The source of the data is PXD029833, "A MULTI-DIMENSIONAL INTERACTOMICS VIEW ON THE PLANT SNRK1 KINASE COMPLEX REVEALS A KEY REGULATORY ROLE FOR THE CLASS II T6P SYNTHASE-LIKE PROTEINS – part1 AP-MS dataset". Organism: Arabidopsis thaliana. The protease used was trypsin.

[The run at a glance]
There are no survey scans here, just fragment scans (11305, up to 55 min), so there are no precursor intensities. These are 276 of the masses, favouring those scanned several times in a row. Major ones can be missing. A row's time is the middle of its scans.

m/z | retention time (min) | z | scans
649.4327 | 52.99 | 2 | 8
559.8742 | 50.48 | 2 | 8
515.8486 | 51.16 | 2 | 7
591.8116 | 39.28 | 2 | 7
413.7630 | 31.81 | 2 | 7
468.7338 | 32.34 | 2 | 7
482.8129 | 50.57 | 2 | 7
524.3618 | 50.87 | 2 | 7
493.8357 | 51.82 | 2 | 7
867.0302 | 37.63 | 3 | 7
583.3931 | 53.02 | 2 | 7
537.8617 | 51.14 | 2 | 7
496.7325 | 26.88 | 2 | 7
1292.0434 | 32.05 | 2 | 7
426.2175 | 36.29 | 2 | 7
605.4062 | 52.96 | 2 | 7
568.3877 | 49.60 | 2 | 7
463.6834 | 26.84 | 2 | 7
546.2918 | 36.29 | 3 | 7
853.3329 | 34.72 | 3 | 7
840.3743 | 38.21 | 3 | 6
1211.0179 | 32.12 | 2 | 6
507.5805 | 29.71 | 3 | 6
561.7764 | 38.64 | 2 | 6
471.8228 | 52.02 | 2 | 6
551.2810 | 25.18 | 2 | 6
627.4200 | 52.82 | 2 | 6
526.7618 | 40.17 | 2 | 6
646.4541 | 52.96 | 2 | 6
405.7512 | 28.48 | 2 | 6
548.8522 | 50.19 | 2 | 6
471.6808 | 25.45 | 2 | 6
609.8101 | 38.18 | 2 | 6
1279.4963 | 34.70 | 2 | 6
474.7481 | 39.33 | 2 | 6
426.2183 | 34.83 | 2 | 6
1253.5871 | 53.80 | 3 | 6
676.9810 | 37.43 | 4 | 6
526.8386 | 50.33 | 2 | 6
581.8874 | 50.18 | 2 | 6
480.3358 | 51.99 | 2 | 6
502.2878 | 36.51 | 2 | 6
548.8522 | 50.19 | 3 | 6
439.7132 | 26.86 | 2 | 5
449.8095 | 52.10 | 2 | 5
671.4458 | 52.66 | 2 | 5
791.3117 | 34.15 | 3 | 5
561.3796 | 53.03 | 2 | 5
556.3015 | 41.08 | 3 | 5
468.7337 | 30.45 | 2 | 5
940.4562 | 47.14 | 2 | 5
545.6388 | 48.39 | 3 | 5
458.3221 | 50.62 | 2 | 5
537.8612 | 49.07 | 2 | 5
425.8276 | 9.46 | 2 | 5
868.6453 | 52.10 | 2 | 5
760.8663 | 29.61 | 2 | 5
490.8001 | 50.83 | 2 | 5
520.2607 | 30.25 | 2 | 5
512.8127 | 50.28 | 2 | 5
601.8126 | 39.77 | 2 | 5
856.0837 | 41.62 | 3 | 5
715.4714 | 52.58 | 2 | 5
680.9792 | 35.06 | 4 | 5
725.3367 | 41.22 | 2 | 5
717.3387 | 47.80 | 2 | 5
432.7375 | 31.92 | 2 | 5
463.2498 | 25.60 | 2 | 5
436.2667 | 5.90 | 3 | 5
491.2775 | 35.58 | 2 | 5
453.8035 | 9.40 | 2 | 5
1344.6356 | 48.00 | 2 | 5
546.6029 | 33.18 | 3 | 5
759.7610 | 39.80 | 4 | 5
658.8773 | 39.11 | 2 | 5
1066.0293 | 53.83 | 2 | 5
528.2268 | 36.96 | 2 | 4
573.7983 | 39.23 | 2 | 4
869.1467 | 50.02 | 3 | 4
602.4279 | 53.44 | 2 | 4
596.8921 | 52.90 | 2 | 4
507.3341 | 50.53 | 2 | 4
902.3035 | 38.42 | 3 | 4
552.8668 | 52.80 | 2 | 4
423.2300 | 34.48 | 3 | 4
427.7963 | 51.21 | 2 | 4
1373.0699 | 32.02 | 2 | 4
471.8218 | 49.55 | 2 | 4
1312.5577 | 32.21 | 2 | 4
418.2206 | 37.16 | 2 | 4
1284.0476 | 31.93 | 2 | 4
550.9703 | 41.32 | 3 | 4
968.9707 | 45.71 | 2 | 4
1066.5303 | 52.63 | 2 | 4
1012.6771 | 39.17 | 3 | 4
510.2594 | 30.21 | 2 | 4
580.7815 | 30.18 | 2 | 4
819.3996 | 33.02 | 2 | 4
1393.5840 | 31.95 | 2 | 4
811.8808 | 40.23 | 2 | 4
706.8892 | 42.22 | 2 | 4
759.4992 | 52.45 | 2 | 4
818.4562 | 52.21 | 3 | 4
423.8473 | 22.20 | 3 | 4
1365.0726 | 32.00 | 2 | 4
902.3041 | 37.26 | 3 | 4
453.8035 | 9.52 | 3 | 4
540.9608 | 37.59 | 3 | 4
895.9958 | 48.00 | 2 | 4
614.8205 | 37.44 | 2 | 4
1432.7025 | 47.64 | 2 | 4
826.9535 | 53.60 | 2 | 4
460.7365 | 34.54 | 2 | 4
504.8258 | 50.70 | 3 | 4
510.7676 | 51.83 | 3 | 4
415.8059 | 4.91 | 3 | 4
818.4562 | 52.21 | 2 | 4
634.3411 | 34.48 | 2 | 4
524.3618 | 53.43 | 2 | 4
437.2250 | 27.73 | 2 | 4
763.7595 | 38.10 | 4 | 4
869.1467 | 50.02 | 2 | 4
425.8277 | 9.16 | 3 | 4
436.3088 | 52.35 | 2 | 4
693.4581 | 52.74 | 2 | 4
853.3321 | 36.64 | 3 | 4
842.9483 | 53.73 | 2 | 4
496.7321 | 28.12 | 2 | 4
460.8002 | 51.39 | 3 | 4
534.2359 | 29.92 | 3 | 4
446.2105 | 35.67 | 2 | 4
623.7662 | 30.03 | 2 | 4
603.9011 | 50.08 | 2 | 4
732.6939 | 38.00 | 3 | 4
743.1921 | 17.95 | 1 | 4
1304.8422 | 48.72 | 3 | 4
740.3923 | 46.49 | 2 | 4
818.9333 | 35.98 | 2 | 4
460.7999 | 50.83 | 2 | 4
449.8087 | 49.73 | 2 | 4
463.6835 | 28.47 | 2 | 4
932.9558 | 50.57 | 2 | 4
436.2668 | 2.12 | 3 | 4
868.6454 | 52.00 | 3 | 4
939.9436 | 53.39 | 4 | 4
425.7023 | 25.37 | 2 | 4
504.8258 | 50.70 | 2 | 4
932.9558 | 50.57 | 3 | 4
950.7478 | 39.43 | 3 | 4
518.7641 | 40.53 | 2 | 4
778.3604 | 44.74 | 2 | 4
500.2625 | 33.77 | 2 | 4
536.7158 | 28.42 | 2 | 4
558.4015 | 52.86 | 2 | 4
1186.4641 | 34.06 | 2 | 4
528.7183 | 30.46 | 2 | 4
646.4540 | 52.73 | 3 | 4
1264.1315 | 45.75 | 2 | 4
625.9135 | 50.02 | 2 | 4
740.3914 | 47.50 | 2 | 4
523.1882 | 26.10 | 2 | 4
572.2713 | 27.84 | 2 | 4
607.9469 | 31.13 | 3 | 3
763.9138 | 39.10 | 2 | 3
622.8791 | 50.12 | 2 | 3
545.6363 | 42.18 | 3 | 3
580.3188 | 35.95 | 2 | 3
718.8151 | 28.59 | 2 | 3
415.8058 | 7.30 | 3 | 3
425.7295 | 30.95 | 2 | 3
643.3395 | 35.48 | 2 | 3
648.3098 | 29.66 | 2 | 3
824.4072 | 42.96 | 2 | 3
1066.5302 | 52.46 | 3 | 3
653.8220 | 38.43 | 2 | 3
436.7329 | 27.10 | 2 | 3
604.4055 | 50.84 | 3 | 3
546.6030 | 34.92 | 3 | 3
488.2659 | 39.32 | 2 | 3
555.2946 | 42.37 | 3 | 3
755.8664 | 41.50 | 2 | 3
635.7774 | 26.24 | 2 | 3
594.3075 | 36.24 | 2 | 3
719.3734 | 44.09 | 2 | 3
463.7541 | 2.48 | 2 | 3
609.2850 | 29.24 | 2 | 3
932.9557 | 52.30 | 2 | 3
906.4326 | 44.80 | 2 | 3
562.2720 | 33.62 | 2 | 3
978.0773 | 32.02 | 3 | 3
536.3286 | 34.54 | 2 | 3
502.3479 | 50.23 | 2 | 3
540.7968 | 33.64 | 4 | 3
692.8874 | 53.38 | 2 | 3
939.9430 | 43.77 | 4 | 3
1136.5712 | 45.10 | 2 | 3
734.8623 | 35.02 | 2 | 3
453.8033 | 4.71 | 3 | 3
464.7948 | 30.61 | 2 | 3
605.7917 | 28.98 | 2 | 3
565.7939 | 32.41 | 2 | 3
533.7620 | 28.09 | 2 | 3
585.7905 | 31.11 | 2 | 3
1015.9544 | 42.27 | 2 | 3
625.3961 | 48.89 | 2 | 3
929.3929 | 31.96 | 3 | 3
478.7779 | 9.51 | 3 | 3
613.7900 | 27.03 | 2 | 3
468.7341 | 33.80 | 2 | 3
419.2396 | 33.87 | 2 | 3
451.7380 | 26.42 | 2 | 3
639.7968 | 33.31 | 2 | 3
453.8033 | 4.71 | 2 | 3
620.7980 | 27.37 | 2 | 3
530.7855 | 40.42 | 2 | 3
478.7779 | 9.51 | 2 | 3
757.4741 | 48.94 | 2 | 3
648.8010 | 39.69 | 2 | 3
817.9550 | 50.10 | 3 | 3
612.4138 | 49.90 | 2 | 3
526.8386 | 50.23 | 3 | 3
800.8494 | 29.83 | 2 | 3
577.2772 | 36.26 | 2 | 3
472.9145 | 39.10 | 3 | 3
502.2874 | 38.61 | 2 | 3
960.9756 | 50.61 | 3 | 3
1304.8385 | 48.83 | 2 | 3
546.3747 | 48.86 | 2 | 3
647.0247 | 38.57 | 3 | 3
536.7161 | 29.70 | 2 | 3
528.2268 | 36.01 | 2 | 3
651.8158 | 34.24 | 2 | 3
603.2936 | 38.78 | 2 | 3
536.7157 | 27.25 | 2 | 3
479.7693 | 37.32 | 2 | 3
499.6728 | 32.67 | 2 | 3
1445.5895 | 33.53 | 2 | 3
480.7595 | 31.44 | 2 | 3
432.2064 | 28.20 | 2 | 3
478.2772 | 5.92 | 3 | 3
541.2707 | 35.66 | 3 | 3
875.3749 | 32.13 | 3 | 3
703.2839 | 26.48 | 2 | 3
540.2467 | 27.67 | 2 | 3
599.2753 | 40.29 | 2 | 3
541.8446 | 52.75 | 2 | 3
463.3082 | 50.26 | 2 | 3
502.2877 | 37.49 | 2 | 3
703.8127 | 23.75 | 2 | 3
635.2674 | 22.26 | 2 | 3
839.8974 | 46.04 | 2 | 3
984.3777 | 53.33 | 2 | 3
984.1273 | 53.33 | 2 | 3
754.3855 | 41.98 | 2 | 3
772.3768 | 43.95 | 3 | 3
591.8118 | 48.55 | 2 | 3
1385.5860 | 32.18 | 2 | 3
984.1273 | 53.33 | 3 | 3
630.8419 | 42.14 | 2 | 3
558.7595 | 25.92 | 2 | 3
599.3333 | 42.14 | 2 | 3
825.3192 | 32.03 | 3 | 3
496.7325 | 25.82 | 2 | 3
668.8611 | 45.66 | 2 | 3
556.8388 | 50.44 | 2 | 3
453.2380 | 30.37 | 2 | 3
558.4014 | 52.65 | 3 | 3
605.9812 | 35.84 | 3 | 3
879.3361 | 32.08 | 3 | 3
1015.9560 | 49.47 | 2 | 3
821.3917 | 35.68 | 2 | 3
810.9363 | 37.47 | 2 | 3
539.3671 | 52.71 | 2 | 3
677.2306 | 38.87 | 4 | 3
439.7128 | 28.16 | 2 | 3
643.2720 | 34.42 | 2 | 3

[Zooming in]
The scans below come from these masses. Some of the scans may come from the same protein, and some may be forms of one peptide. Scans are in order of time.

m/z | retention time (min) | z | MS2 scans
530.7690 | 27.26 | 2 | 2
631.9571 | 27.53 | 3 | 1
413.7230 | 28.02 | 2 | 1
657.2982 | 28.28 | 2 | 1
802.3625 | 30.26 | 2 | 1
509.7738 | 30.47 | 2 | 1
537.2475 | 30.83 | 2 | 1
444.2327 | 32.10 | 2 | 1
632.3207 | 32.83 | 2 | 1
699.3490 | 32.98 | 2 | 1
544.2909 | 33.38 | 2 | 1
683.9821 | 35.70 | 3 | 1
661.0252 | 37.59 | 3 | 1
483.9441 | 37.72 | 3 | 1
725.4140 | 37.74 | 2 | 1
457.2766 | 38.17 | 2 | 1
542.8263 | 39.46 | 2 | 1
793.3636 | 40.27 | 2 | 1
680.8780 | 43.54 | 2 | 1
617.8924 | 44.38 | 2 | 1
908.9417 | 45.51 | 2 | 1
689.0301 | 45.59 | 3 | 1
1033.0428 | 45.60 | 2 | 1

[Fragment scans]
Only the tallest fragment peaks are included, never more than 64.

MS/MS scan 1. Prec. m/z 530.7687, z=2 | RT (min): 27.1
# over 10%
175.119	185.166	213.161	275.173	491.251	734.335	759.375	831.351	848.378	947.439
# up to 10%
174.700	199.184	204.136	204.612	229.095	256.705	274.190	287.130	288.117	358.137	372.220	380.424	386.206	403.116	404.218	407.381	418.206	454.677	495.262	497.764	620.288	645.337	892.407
Explained peaks:
mz,ion
204.136,y2
275.173,y3
404.218,y4
491.251,y5
620.288,y6
734.335,y7
848.378,y8
947.439,y9
213.161,b2
386.206,y4-H2O
831.351,y8-NH3
185.166,a2
229.095,int(NN)
358.137,int(NNE)
Putative peptide: LVNNESEAGK (prob. 99%)

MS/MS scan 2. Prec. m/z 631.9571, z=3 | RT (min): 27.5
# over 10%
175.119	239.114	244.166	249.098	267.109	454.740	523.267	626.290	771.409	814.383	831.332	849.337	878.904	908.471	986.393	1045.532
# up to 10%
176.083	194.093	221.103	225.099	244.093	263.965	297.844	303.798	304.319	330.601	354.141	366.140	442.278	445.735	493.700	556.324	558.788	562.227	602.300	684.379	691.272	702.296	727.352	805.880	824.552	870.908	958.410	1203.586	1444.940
Explained peaks:
mz,ion
175.119,y1
442.278,y4
556.324,y5
684.379,y6
771.409,y7
908.471,y8
454.740,y8 2+
1045.532,y9
523.267,y9 2+
558.788,y10 2+
1203.586,y11
602.300,y11 2+
727.352,y13 2+
814.383,y15 2+
878.904,y16 2+
267.109,b2
354.141,b3
691.272,b6
849.337,b8
986.393,b9
493.700,b9 2+
562.227,b10 2+
445.735,y8-H2O 2+
805.880,y15-NH3 2+
249.098,b2-H2O
831.332,b8-H2O
239.114,a2
626.290,precursor-NH3 3+
225.099,int(HS)
Putative peptide: HESSSYSAHHSQNGPIR (prob. 99%)

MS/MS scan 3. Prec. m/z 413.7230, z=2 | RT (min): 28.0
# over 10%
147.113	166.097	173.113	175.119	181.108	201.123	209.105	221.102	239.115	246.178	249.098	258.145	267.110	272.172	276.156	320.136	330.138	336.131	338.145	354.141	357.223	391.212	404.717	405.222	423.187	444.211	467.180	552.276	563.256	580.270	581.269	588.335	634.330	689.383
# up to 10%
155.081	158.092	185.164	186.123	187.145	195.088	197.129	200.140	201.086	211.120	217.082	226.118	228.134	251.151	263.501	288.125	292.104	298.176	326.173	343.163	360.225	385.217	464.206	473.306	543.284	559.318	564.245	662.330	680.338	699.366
Explained peaks:
mz,ion
147.113,y1
246.178,y2
360.225,y3
473.306,y4
588.335,y5
689.383,y6
239.115,b2
354.141,b3
581.269,b5
680.338,b6
221.102,b2-H2O
336.131,b3-H2O
563.256,b5-H2O
564.245,b5-NH3
662.330,b6-H2O
211.120,a2
404.717,precursor-H2O 2+
343.163,int(DLN)
444.211,int(TDLN)
Putative peptide: HTDLNVK (prob. 99%)

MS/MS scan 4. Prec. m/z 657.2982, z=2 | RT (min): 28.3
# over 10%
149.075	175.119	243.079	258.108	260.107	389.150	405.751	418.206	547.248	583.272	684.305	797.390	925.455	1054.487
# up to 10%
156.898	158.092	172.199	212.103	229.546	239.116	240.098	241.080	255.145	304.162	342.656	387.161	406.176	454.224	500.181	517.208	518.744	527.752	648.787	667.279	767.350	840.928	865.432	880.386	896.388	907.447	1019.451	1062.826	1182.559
Explained peaks:
mz,ion
175.119,y1
304.162,y2
418.206,y3
547.248,y4
684.305,y5
342.656,y5 2+
797.390,y6
925.455,y7
1054.487,y8
527.752,y8 2+
1182.559,y9
260.107,b2
389.150,b3
517.208,b4
767.350,b6
896.388,b7
158.092,y1-NH3
667.279,y5-NH3
907.447,y7-H2O
454.224,y7-H2O 2+
518.744,y8-H2O 2+
583.272,y9-NH3 2+
243.079,b2-NH3
500.181,b4-NH3
648.787,precursor-NH3 2+
240.098,int(QE-H2O)
258.108,int(QE)
Putative peptide: MQEQLHENER (prob. 99%)

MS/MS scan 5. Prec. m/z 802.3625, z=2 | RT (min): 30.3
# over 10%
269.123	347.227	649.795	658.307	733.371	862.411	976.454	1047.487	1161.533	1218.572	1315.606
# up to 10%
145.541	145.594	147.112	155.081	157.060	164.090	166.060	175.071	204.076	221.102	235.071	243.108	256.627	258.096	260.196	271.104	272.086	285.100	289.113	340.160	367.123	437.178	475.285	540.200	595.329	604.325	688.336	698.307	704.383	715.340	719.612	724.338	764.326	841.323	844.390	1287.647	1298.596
Explained peaks:
mz,ion
147.112,y1
260.196,y2
347.227,y3
475.285,y4
604.325,y5
733.371,y6
862.411,y7
976.454,y8
1047.487,y9
1161.533,y10
1315.606,y12
658.307,y12 2+
175.071,b2
289.113,b3
649.795,y12-NH3 2+
157.060,b2-H2O
271.104,b3-H2O
272.086,b3-NH3
540.200,b6-NH3
155.081,int(PG)
243.108,int(GNA)
269.123,int(NPG)
340.160,int(PGNA)
Putative peptide: SSNPGNANEEEQSLK (prob. 99%)

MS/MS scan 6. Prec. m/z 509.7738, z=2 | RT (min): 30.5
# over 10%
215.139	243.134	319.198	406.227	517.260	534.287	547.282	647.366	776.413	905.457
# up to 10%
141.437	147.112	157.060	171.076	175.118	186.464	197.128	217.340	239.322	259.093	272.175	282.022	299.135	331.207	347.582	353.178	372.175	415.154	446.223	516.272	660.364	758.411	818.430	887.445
Explained peaks:
mz,ion
147.112,y1
319.198,y3
406.227,y4
534.287,y5
647.366,y6
776.413,y7
905.457,y8
243.134,b2
372.175,b3
516.272,y5-H2O
517.260,y5-NH3
758.411,y7-H2O
887.445,y8-H2O
215.139,a2
259.093,int(EE)
Putative peptide: IEEIQSTAK (prob. 99%)

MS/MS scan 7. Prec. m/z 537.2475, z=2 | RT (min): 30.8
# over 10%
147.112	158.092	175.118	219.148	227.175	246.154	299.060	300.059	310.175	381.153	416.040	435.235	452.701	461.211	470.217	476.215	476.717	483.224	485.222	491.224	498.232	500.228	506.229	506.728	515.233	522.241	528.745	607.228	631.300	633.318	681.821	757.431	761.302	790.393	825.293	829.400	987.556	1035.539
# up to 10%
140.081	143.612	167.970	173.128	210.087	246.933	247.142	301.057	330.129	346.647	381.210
Explained peaks: no assignments
Putative peptide: none found

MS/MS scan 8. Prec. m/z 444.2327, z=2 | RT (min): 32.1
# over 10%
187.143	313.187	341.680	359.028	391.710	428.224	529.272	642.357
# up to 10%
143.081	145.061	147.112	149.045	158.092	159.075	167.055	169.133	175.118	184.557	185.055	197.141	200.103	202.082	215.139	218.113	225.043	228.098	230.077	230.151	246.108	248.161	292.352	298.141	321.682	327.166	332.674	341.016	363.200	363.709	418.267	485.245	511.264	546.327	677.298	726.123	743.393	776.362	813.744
Explained peaks: no assignments
Putative peptide: unassigned

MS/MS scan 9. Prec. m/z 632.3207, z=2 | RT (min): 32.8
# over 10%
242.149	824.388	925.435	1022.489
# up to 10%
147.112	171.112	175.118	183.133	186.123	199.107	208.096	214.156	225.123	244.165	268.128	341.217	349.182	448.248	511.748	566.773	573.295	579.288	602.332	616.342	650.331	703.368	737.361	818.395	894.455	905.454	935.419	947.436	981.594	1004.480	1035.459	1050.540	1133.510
Explained peaks:
mz,ion
175.118,y1
349.182,y3
448.248,y4
579.288,y5
650.331,y6
737.361,y7
824.388,y8
925.435,y9
1022.489,y10
511.748,y10 2+
242.149,b2
1004.480,y10-H2O
1133.510,y11-NH3
566.773,y11-H2O 2+
225.123,b2-NH3
214.156,a2
171.112,int(PT-CO)
199.107,int(PT)
Putative peptide: IQPTSSAMVSSR (prob. 99%)

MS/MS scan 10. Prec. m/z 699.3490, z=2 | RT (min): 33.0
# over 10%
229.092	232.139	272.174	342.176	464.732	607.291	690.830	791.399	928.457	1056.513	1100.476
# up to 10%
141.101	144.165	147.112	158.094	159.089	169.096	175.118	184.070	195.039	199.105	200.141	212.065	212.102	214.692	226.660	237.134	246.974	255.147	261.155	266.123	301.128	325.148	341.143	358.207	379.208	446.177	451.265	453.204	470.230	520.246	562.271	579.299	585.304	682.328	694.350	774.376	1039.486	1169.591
Explained peaks:
mz,ion
175.118,y1
451.265,y3
694.350,y5
791.399,y6
928.457,y7
464.732,y7 2+
1056.513,y8
1169.591,y9
585.304,y9 2+
229.092,b2
342.176,b3
470.230,b4
607.291,b5
158.094,y1-NH3
774.376,y6-NH3
1039.486,y8-NH3
520.246,y8-NH3 2+
212.065,b2-NH3
325.148,b3-NH3
453.204,b4-NH3
579.299,a5
690.830,precursor-NH3 2+
212.102,int(PN)
266.123,int(QH)
341.143,int(PNE)
379.208,int(LQH)
Putative peptide: NNLQHPNEYIR (prob. 99%)

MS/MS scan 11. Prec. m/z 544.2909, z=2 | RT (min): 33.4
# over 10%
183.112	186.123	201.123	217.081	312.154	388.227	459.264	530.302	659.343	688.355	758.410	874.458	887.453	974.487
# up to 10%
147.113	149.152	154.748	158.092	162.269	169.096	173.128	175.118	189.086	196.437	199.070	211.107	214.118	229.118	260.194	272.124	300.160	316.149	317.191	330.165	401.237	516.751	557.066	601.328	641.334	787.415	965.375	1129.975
Explained peaks:
mz,ion
175.118,y1
317.191,y3
388.227,y4
459.264,y5
530.302,y6
659.343,y7
758.410,y8
887.453,y9
974.487,y10
201.123,b2
330.165,b3
158.092,y1-NH3
300.160,y3-NH3
641.334,y7-H2O
183.112,b2-H2O
312.154,b3-H2O
173.128,a2
189.086,int(SE-CO)
199.070,int(SE-H2O)
211.107,int(EV-H2O)
214.118,int(AAA)
217.081,int(SE)
229.118,int(EV)
272.124,int(EAA)
316.149,int(SEV)
Putative peptide: ISEVEAAAAAR (prob. 99%)

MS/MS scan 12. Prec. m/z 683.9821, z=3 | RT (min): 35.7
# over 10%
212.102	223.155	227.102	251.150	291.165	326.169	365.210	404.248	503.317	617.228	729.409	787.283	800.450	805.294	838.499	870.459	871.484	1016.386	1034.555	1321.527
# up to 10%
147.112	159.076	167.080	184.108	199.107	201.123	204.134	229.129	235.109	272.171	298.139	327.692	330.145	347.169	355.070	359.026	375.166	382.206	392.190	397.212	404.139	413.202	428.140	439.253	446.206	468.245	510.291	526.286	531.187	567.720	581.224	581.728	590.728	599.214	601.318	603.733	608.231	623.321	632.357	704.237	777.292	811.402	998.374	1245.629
Explained peaks: no assignments
Putative peptide: not identified

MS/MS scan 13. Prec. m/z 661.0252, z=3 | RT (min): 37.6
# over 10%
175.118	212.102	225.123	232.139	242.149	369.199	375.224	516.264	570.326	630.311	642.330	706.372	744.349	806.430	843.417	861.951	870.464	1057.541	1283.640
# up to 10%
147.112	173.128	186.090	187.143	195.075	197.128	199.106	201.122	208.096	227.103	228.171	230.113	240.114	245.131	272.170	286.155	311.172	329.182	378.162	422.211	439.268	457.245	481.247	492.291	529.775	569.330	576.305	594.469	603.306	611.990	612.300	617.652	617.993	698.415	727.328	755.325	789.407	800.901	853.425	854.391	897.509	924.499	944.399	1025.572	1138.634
Explained peaks:
mz,ion
175.118,y1
232.139,y2
369.199,y3
516.264,y4
630.311,y5
744.349,y6
843.417,y7
422.211,y7 2+
1057.541,y9
1283.640,y11
642.330,y11 2+
706.372,y12 2+
806.430,y14 2+
870.464,y15 2+
242.149,b2
570.326,b5
698.415,b6
924.499,b8
1025.572,b9
1138.634,b10
727.328,y6-NH3
861.951,y15-NH3 2+
225.123,b2-NH3
173.128,int(TV-CO)
199.106,int(PE-CO)
201.122,int(TV)
212.102,int(QT-H2O)
227.103,int(PE)
228.171,int(VK)
230.113,int(QT)
311.172,int(QTV-H2O)
329.182,int(QTV)
Putative peptide: LQQTVKPETLVNNFHGR (prob. 99%)

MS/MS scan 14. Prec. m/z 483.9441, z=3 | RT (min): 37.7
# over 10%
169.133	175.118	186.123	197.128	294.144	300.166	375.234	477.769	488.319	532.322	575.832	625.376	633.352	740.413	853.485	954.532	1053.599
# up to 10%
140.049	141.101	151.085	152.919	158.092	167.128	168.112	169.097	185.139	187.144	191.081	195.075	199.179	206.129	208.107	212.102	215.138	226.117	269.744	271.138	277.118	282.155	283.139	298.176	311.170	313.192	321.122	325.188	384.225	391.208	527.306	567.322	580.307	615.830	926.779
Explained peaks:
mz,ion
175.118,y1
375.234,y3
488.319,y4
625.376,y5
313.192,y5 2+
853.485,y7
954.532,y8
477.769,y8 2+
1053.599,y9
527.306,y9 2+
575.832,y10 2+
384.225,y10 3+
186.123,b2
300.166,b3
158.092,y1-NH3
567.322,y10-NH3 2+
168.112,b2-H2O
169.097,b2-NH3
282.155,b3-H2O
283.139,b3-NH3
580.307,b6-NH3
169.133,int(PV-CO)
187.144,int(TL-CO)
197.128,int(PV)
212.102,int(NP)
215.138,int(TL)
298.176,int(PVT)
311.170,int(NPV)
Putative peptide: GKNPVTLDHLSLR (prob. 99%)

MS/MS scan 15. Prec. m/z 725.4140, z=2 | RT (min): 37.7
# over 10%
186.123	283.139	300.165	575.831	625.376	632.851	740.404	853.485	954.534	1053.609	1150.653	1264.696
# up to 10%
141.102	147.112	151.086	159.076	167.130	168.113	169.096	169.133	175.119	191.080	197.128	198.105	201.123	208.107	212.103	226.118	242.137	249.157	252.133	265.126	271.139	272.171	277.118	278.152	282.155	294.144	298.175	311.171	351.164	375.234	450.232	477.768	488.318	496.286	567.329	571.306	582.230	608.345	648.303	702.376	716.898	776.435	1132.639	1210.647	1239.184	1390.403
Same neutral mass as scan 14, in a different charge state and at about the same time. The peaks in common include scan 14's y3, y4, y5, y7, y8, y8 2+, y9 and y10 2+.
Explained peaks:
mz,ion
175.119,y1
375.234,y3
488.318,y4
625.376,y5
740.404,y6
853.485,y7
954.534,y8
477.768,y8 2+
1053.609,y9
1150.653,y10
575.831,y10 2+
1264.696,y11
632.851,y11 2+
186.123,b2
300.165,b3
496.286,b5
608.345,y5-NH3
1132.639,y10-H2O
168.113,b2-H2O
169.096,b2-NH3
282.155,b3-H2O
283.139,b3-NH3
272.171,a3
716.898,precursor-NH3 2+
169.133,int(PV-CO)
197.128,int(PV)
201.123,int(VT)
212.103,int(NP)
298.175,int(PVT)
311.171,int(NPV)
Putative peptide: GKNPVTLDHLSLR (prob. 99%)

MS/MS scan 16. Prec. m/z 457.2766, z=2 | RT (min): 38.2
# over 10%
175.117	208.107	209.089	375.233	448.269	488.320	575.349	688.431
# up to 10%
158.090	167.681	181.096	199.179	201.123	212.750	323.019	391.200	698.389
Explained peaks:
mz,ion
175.117,y1
375.233,y3
575.349,y5
688.431,y6
158.090,y1-NH3
208.107,b2-H2O
209.089,b2-NH3
448.269,precursor-H2O 2+
201.123,int(LS)
Putative peptide: QPLLSSLR (prob. 75%)

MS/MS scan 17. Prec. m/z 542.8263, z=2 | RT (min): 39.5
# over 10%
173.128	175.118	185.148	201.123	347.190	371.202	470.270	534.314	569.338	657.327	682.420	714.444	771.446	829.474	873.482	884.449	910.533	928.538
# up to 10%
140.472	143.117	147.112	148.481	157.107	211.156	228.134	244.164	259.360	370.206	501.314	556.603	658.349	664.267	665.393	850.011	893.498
Explained peaks:
mz,ion
175.118,y1
714.444,y6
829.474,y7
928.538,y8
371.202,b3
470.270,b4
569.338,b5
682.420,b6
910.533,b8
157.107,y1-H2O
665.393,b6-NH3
893.498,b8-NH3
534.314,precursor-NH3 2+
Putative peptide: RVDVVLLDR (prob. 99%)

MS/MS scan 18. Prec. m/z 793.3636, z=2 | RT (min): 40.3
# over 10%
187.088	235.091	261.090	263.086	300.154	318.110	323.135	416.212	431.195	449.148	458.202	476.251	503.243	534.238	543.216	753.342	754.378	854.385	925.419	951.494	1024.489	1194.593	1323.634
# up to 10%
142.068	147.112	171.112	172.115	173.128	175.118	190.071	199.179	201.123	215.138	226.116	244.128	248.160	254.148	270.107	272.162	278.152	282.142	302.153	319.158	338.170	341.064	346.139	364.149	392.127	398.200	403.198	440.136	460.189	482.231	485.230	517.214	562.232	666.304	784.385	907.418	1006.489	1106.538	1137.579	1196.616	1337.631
Explained peaks:
mz,ion
147.112,y1
319.158,y3
416.212,y4
503.243,y5
666.304,y6
753.342,y7
854.385,y8
925.419,y9
1024.489,y10
1137.579,y11
1194.593,y12
1323.634,y13
263.086,b2
392.127,b3
449.148,b4
562.232,b5
244.128,y2-H2O
398.200,y4-H2O
485.230,y5-H2O
907.418,y9-H2O
1006.489,y10-H2O
235.091,a2
534.238,a5
171.112,int(GI)
261.090,int(ME)
270.107,int(PGD)
282.142,int(EGI-H2O)
300.154,int(EGI)
318.110,int(MEG)
431.195,int(MEGI)
Putative peptide: MMEGIVATSYSPGDK (prob. 99%)

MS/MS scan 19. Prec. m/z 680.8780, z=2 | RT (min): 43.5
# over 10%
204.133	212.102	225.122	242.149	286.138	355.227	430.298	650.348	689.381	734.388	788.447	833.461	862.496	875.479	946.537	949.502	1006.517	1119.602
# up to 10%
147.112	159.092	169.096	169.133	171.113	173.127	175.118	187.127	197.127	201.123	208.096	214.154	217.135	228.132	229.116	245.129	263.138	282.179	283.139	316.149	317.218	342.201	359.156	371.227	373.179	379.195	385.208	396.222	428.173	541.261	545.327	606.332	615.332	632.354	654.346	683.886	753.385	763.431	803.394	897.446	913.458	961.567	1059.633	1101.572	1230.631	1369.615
Explained peaks:
mz,ion
147.112,y1
204.133,y2
317.218,y3
430.298,y4
545.327,y5
632.354,y6
689.381,y7
788.447,y8
875.479,y9
1006.517,y10
1119.602,y11
242.149,b2
615.332,y6-NH3
1230.631,y12-NH3
225.122,b2-NH3
214.154,a2
171.113,int(LG)
201.123,int(DL-CO)
217.135,int(LM-CO)
229.116,int(DL)
245.129,int(LM)
316.149,int(SDL)
342.201,int(DLL)
359.156,int(VGSD)
Putative peptide: IQLMSVGSDLLGK (prob. 99%)

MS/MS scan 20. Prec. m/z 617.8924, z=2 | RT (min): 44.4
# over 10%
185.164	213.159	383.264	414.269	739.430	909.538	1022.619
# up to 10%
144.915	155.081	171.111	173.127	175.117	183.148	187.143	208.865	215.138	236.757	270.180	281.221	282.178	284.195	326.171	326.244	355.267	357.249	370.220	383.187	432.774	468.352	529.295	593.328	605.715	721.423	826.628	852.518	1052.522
Explained peaks:
mz,ion
357.249,y3
414.269,y4
529.295,y5
739.430,y7
370.220,y7 2+
852.518,y8
909.538,y9
1022.619,y10
213.159,b2
326.244,b3
383.264,b4
721.423,y7-H2O
185.164,a2
355.267,a4
155.081,int(GP)
171.111,int(LG)
270.180,int(VLG)
284.195,int(LGL)
326.171,int(PLD)
593.328,int(PLDGPI)
Putative peptide: IVLGLPLDGPIK (prob. 99%)

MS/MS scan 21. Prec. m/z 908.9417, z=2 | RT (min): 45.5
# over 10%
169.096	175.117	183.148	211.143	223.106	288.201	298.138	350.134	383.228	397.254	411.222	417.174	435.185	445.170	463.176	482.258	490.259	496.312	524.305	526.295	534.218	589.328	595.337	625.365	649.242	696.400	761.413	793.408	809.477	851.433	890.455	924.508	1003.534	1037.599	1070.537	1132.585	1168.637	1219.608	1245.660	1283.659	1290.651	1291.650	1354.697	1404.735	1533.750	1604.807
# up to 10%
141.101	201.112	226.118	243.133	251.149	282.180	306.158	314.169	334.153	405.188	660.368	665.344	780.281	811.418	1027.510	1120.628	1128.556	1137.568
Explained peaks:
mz,ion
397.254,y3
526.295,y4
625.365,y5
696.400,y6
809.477,y7
924.508,y8
1037.599,y9
1168.637,y10
1283.659,y11
1354.697,y12
1604.807,y14
463.176,b4
534.218,b5
649.242,b6
780.281,b7
445.170,b4-H2O
435.185,a4
350.134,int(YAD)
Putative peptide: (-17.03)-QTSYADMLDLAVEHIK (prob. 99%)
Likely also present: IPAEIASEIETAVSDLR (2+), giving y1 175.117, b2 211.143, b3 282.180, y2 288.201, b4 411.222, y4 490.259, b5 524.305, y5 589.328, b6 595.337, y6 660.368, y7 761.413, b8 811.418, y8 890.455, y9 1003.534, y10 1132.585, y11 1219.608, y12 1290.651

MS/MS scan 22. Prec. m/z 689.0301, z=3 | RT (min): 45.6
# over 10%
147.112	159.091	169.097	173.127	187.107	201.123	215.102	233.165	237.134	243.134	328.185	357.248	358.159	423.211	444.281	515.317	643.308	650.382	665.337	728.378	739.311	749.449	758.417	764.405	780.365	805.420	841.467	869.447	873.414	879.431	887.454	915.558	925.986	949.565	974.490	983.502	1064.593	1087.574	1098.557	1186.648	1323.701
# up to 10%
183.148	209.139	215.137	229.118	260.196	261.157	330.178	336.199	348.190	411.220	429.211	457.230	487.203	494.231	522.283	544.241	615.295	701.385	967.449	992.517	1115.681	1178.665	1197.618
Explained peaks:
mz,ion
147.112,y1
260.196,y2
357.248,y3
444.281,y4
515.317,y5
758.417,y7
887.454,y8
974.490,y9
1087.574,y10
1186.648,y11
1323.701,y12
869.447,y15 2+
925.986,y16 2+
983.502,y17 2+
215.102,b2
328.185,b3
457.230,b4
643.308,b5
879.431,b7
187.107,a2
173.127,int(LS-CO)
201.123,int(LS)
209.139,int(VH-CO)
215.137,int(LE-CO)
229.118,int(DL)
237.134,int(VH)
243.134,int(LE)
336.199,int(VHV)
358.159,int(DLE)
423.211,int(WVH)
429.211,int(LEW)
522.283,int(WVHV)
544.241,int(DLEW)
159.091,imm. W
Putative peptide: VDLEWVHVLSEGWASPLK (prob. 99%)

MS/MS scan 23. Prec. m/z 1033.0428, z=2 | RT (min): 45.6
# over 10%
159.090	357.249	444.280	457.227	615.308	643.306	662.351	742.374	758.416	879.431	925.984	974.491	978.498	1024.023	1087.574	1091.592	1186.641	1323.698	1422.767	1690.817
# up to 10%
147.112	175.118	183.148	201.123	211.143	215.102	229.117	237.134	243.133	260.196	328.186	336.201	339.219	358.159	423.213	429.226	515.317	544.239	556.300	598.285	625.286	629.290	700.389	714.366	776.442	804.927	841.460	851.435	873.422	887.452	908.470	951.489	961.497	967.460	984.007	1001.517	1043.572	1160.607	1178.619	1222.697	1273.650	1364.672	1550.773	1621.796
The same neutral mass as scan 22, in a different charge state and at about the same time. Shared peaks include scan 22's y5, y7, y8, y9, y10, y11, y12 and y16 2+.
Explained peaks:
mz,ion
147.112,y1
260.196,y2
357.249,y3
444.280,y4
515.317,y5
758.416,y7
887.452,y8
974.491,y9
1087.574,y10
1186.641,y11
1323.698,y12
662.351,y12 2+
1422.767,y13
804.927,y14 2+
925.984,y16 2+
215.102,b2
328.186,b3
457.227,b4
643.306,b5
742.374,b6
879.431,b7
978.498,b8
1091.592,b9
1178.619,b10
1364.672,b12
1621.796,b14
1160.607,b10-H2O
1690.817,b15-H2O
615.308,a5
851.435,a7
1024.023,precursor-H2O 2+
183.148,int(PL-CO)
201.123,int(LS)
211.143,int(PL)
229.117,int(DL)
237.134,int(VH)
243.133,int(LE)
336.201,int(VHV)
358.159,int(DLE)
423.213,int(WVH)
544.239,int(DLEW)
159.090,imm. W
Putative peptide: VDLEWVHVLSEGWASPLK (prob. 99%)

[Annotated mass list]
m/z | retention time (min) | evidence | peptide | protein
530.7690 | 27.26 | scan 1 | LVNNESEAGK | Uncharacterized protein (A0A178UJH9)
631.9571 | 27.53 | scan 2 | HESSSYSAHHSQNGPIR | F15G16.80
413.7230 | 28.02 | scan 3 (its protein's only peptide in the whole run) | HTDLNVK | PTB (rests on one peptide)
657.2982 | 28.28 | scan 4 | MQEQLHENER | DUF7725 domain-containing protein (A0A178UAS7)
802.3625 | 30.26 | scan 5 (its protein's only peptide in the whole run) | SSNPGNANEEEQSLK | CAMTA5 (rests on one peptide)
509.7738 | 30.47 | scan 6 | IEEIQSTAK | RIN1
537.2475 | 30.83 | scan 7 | unknown | -
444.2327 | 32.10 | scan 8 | unknown | -
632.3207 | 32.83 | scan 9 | IQPTSSAMVSSR | At4g31480 (or a close relative)
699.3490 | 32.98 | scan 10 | NNLQHPNEYIR | At4g31480 (or a close relative)
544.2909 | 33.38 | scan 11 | ISEVEAAAAAR | BHLH129
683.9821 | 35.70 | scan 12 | unknown | -
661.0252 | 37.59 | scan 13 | LQQTVKPETLVNNFHGR | F15G16.80
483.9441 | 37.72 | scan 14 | GKNPVTLDHLSLR | SMD1A
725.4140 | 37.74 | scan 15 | GKNPVTLDHLSLR | SMD1A
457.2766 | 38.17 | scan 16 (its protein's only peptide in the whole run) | QPLLSSLR (uncertain) | Uncharacterized protein (A0A178VXD5), if the peptide is right (rests on one peptide)
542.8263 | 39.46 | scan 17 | RVDVVLLDR | Uncharacterized protein (A0A178UJH9)
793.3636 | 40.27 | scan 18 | MMEGIVATSYSPGDK | At3g03920
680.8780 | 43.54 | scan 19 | IQLMSVGSDLLGK | Uncharacterized protein (A0A178UJH9)
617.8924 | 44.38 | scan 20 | IVLGLPLDGPIK | DJC72
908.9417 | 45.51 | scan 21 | (-17.03)-QTSYADMLDLAVEHIK | BHLH129
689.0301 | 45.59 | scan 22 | VDLEWVHVLSEGWASPLK | APS4
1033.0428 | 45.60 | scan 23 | VDLEWVHVLSEGWASPLK | APS4

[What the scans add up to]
- Scans 1, 17 and 19: 3 peptides of Uncharacterized protein (AXX17_At5g16920, A0A178UJH9). These scans cover residues 167-179, 370-379 and 710-718 of its 899 residues.
- Scans 2 and 13: 2 peptides of Uncharacterized protein F15G16.80 (F15G16.80, Q9M369). These scans cover residues 474-490 and 1184-1200 of its 1388 residues.
- Scans 9 and 10: 2 peptides of Coatomer subunit beta-1 (At4g31480, Q9SV21). These scans cover residues 103-113 and 499-510 of its 948 residues. Each could also come from a close relative.
- Scans 11 and 21: 2 peptides of Transcription factor bHLH129 (BHLH129, Q9ZW81). These scans cover residues 148-158 and 272-287 of its 297 residues.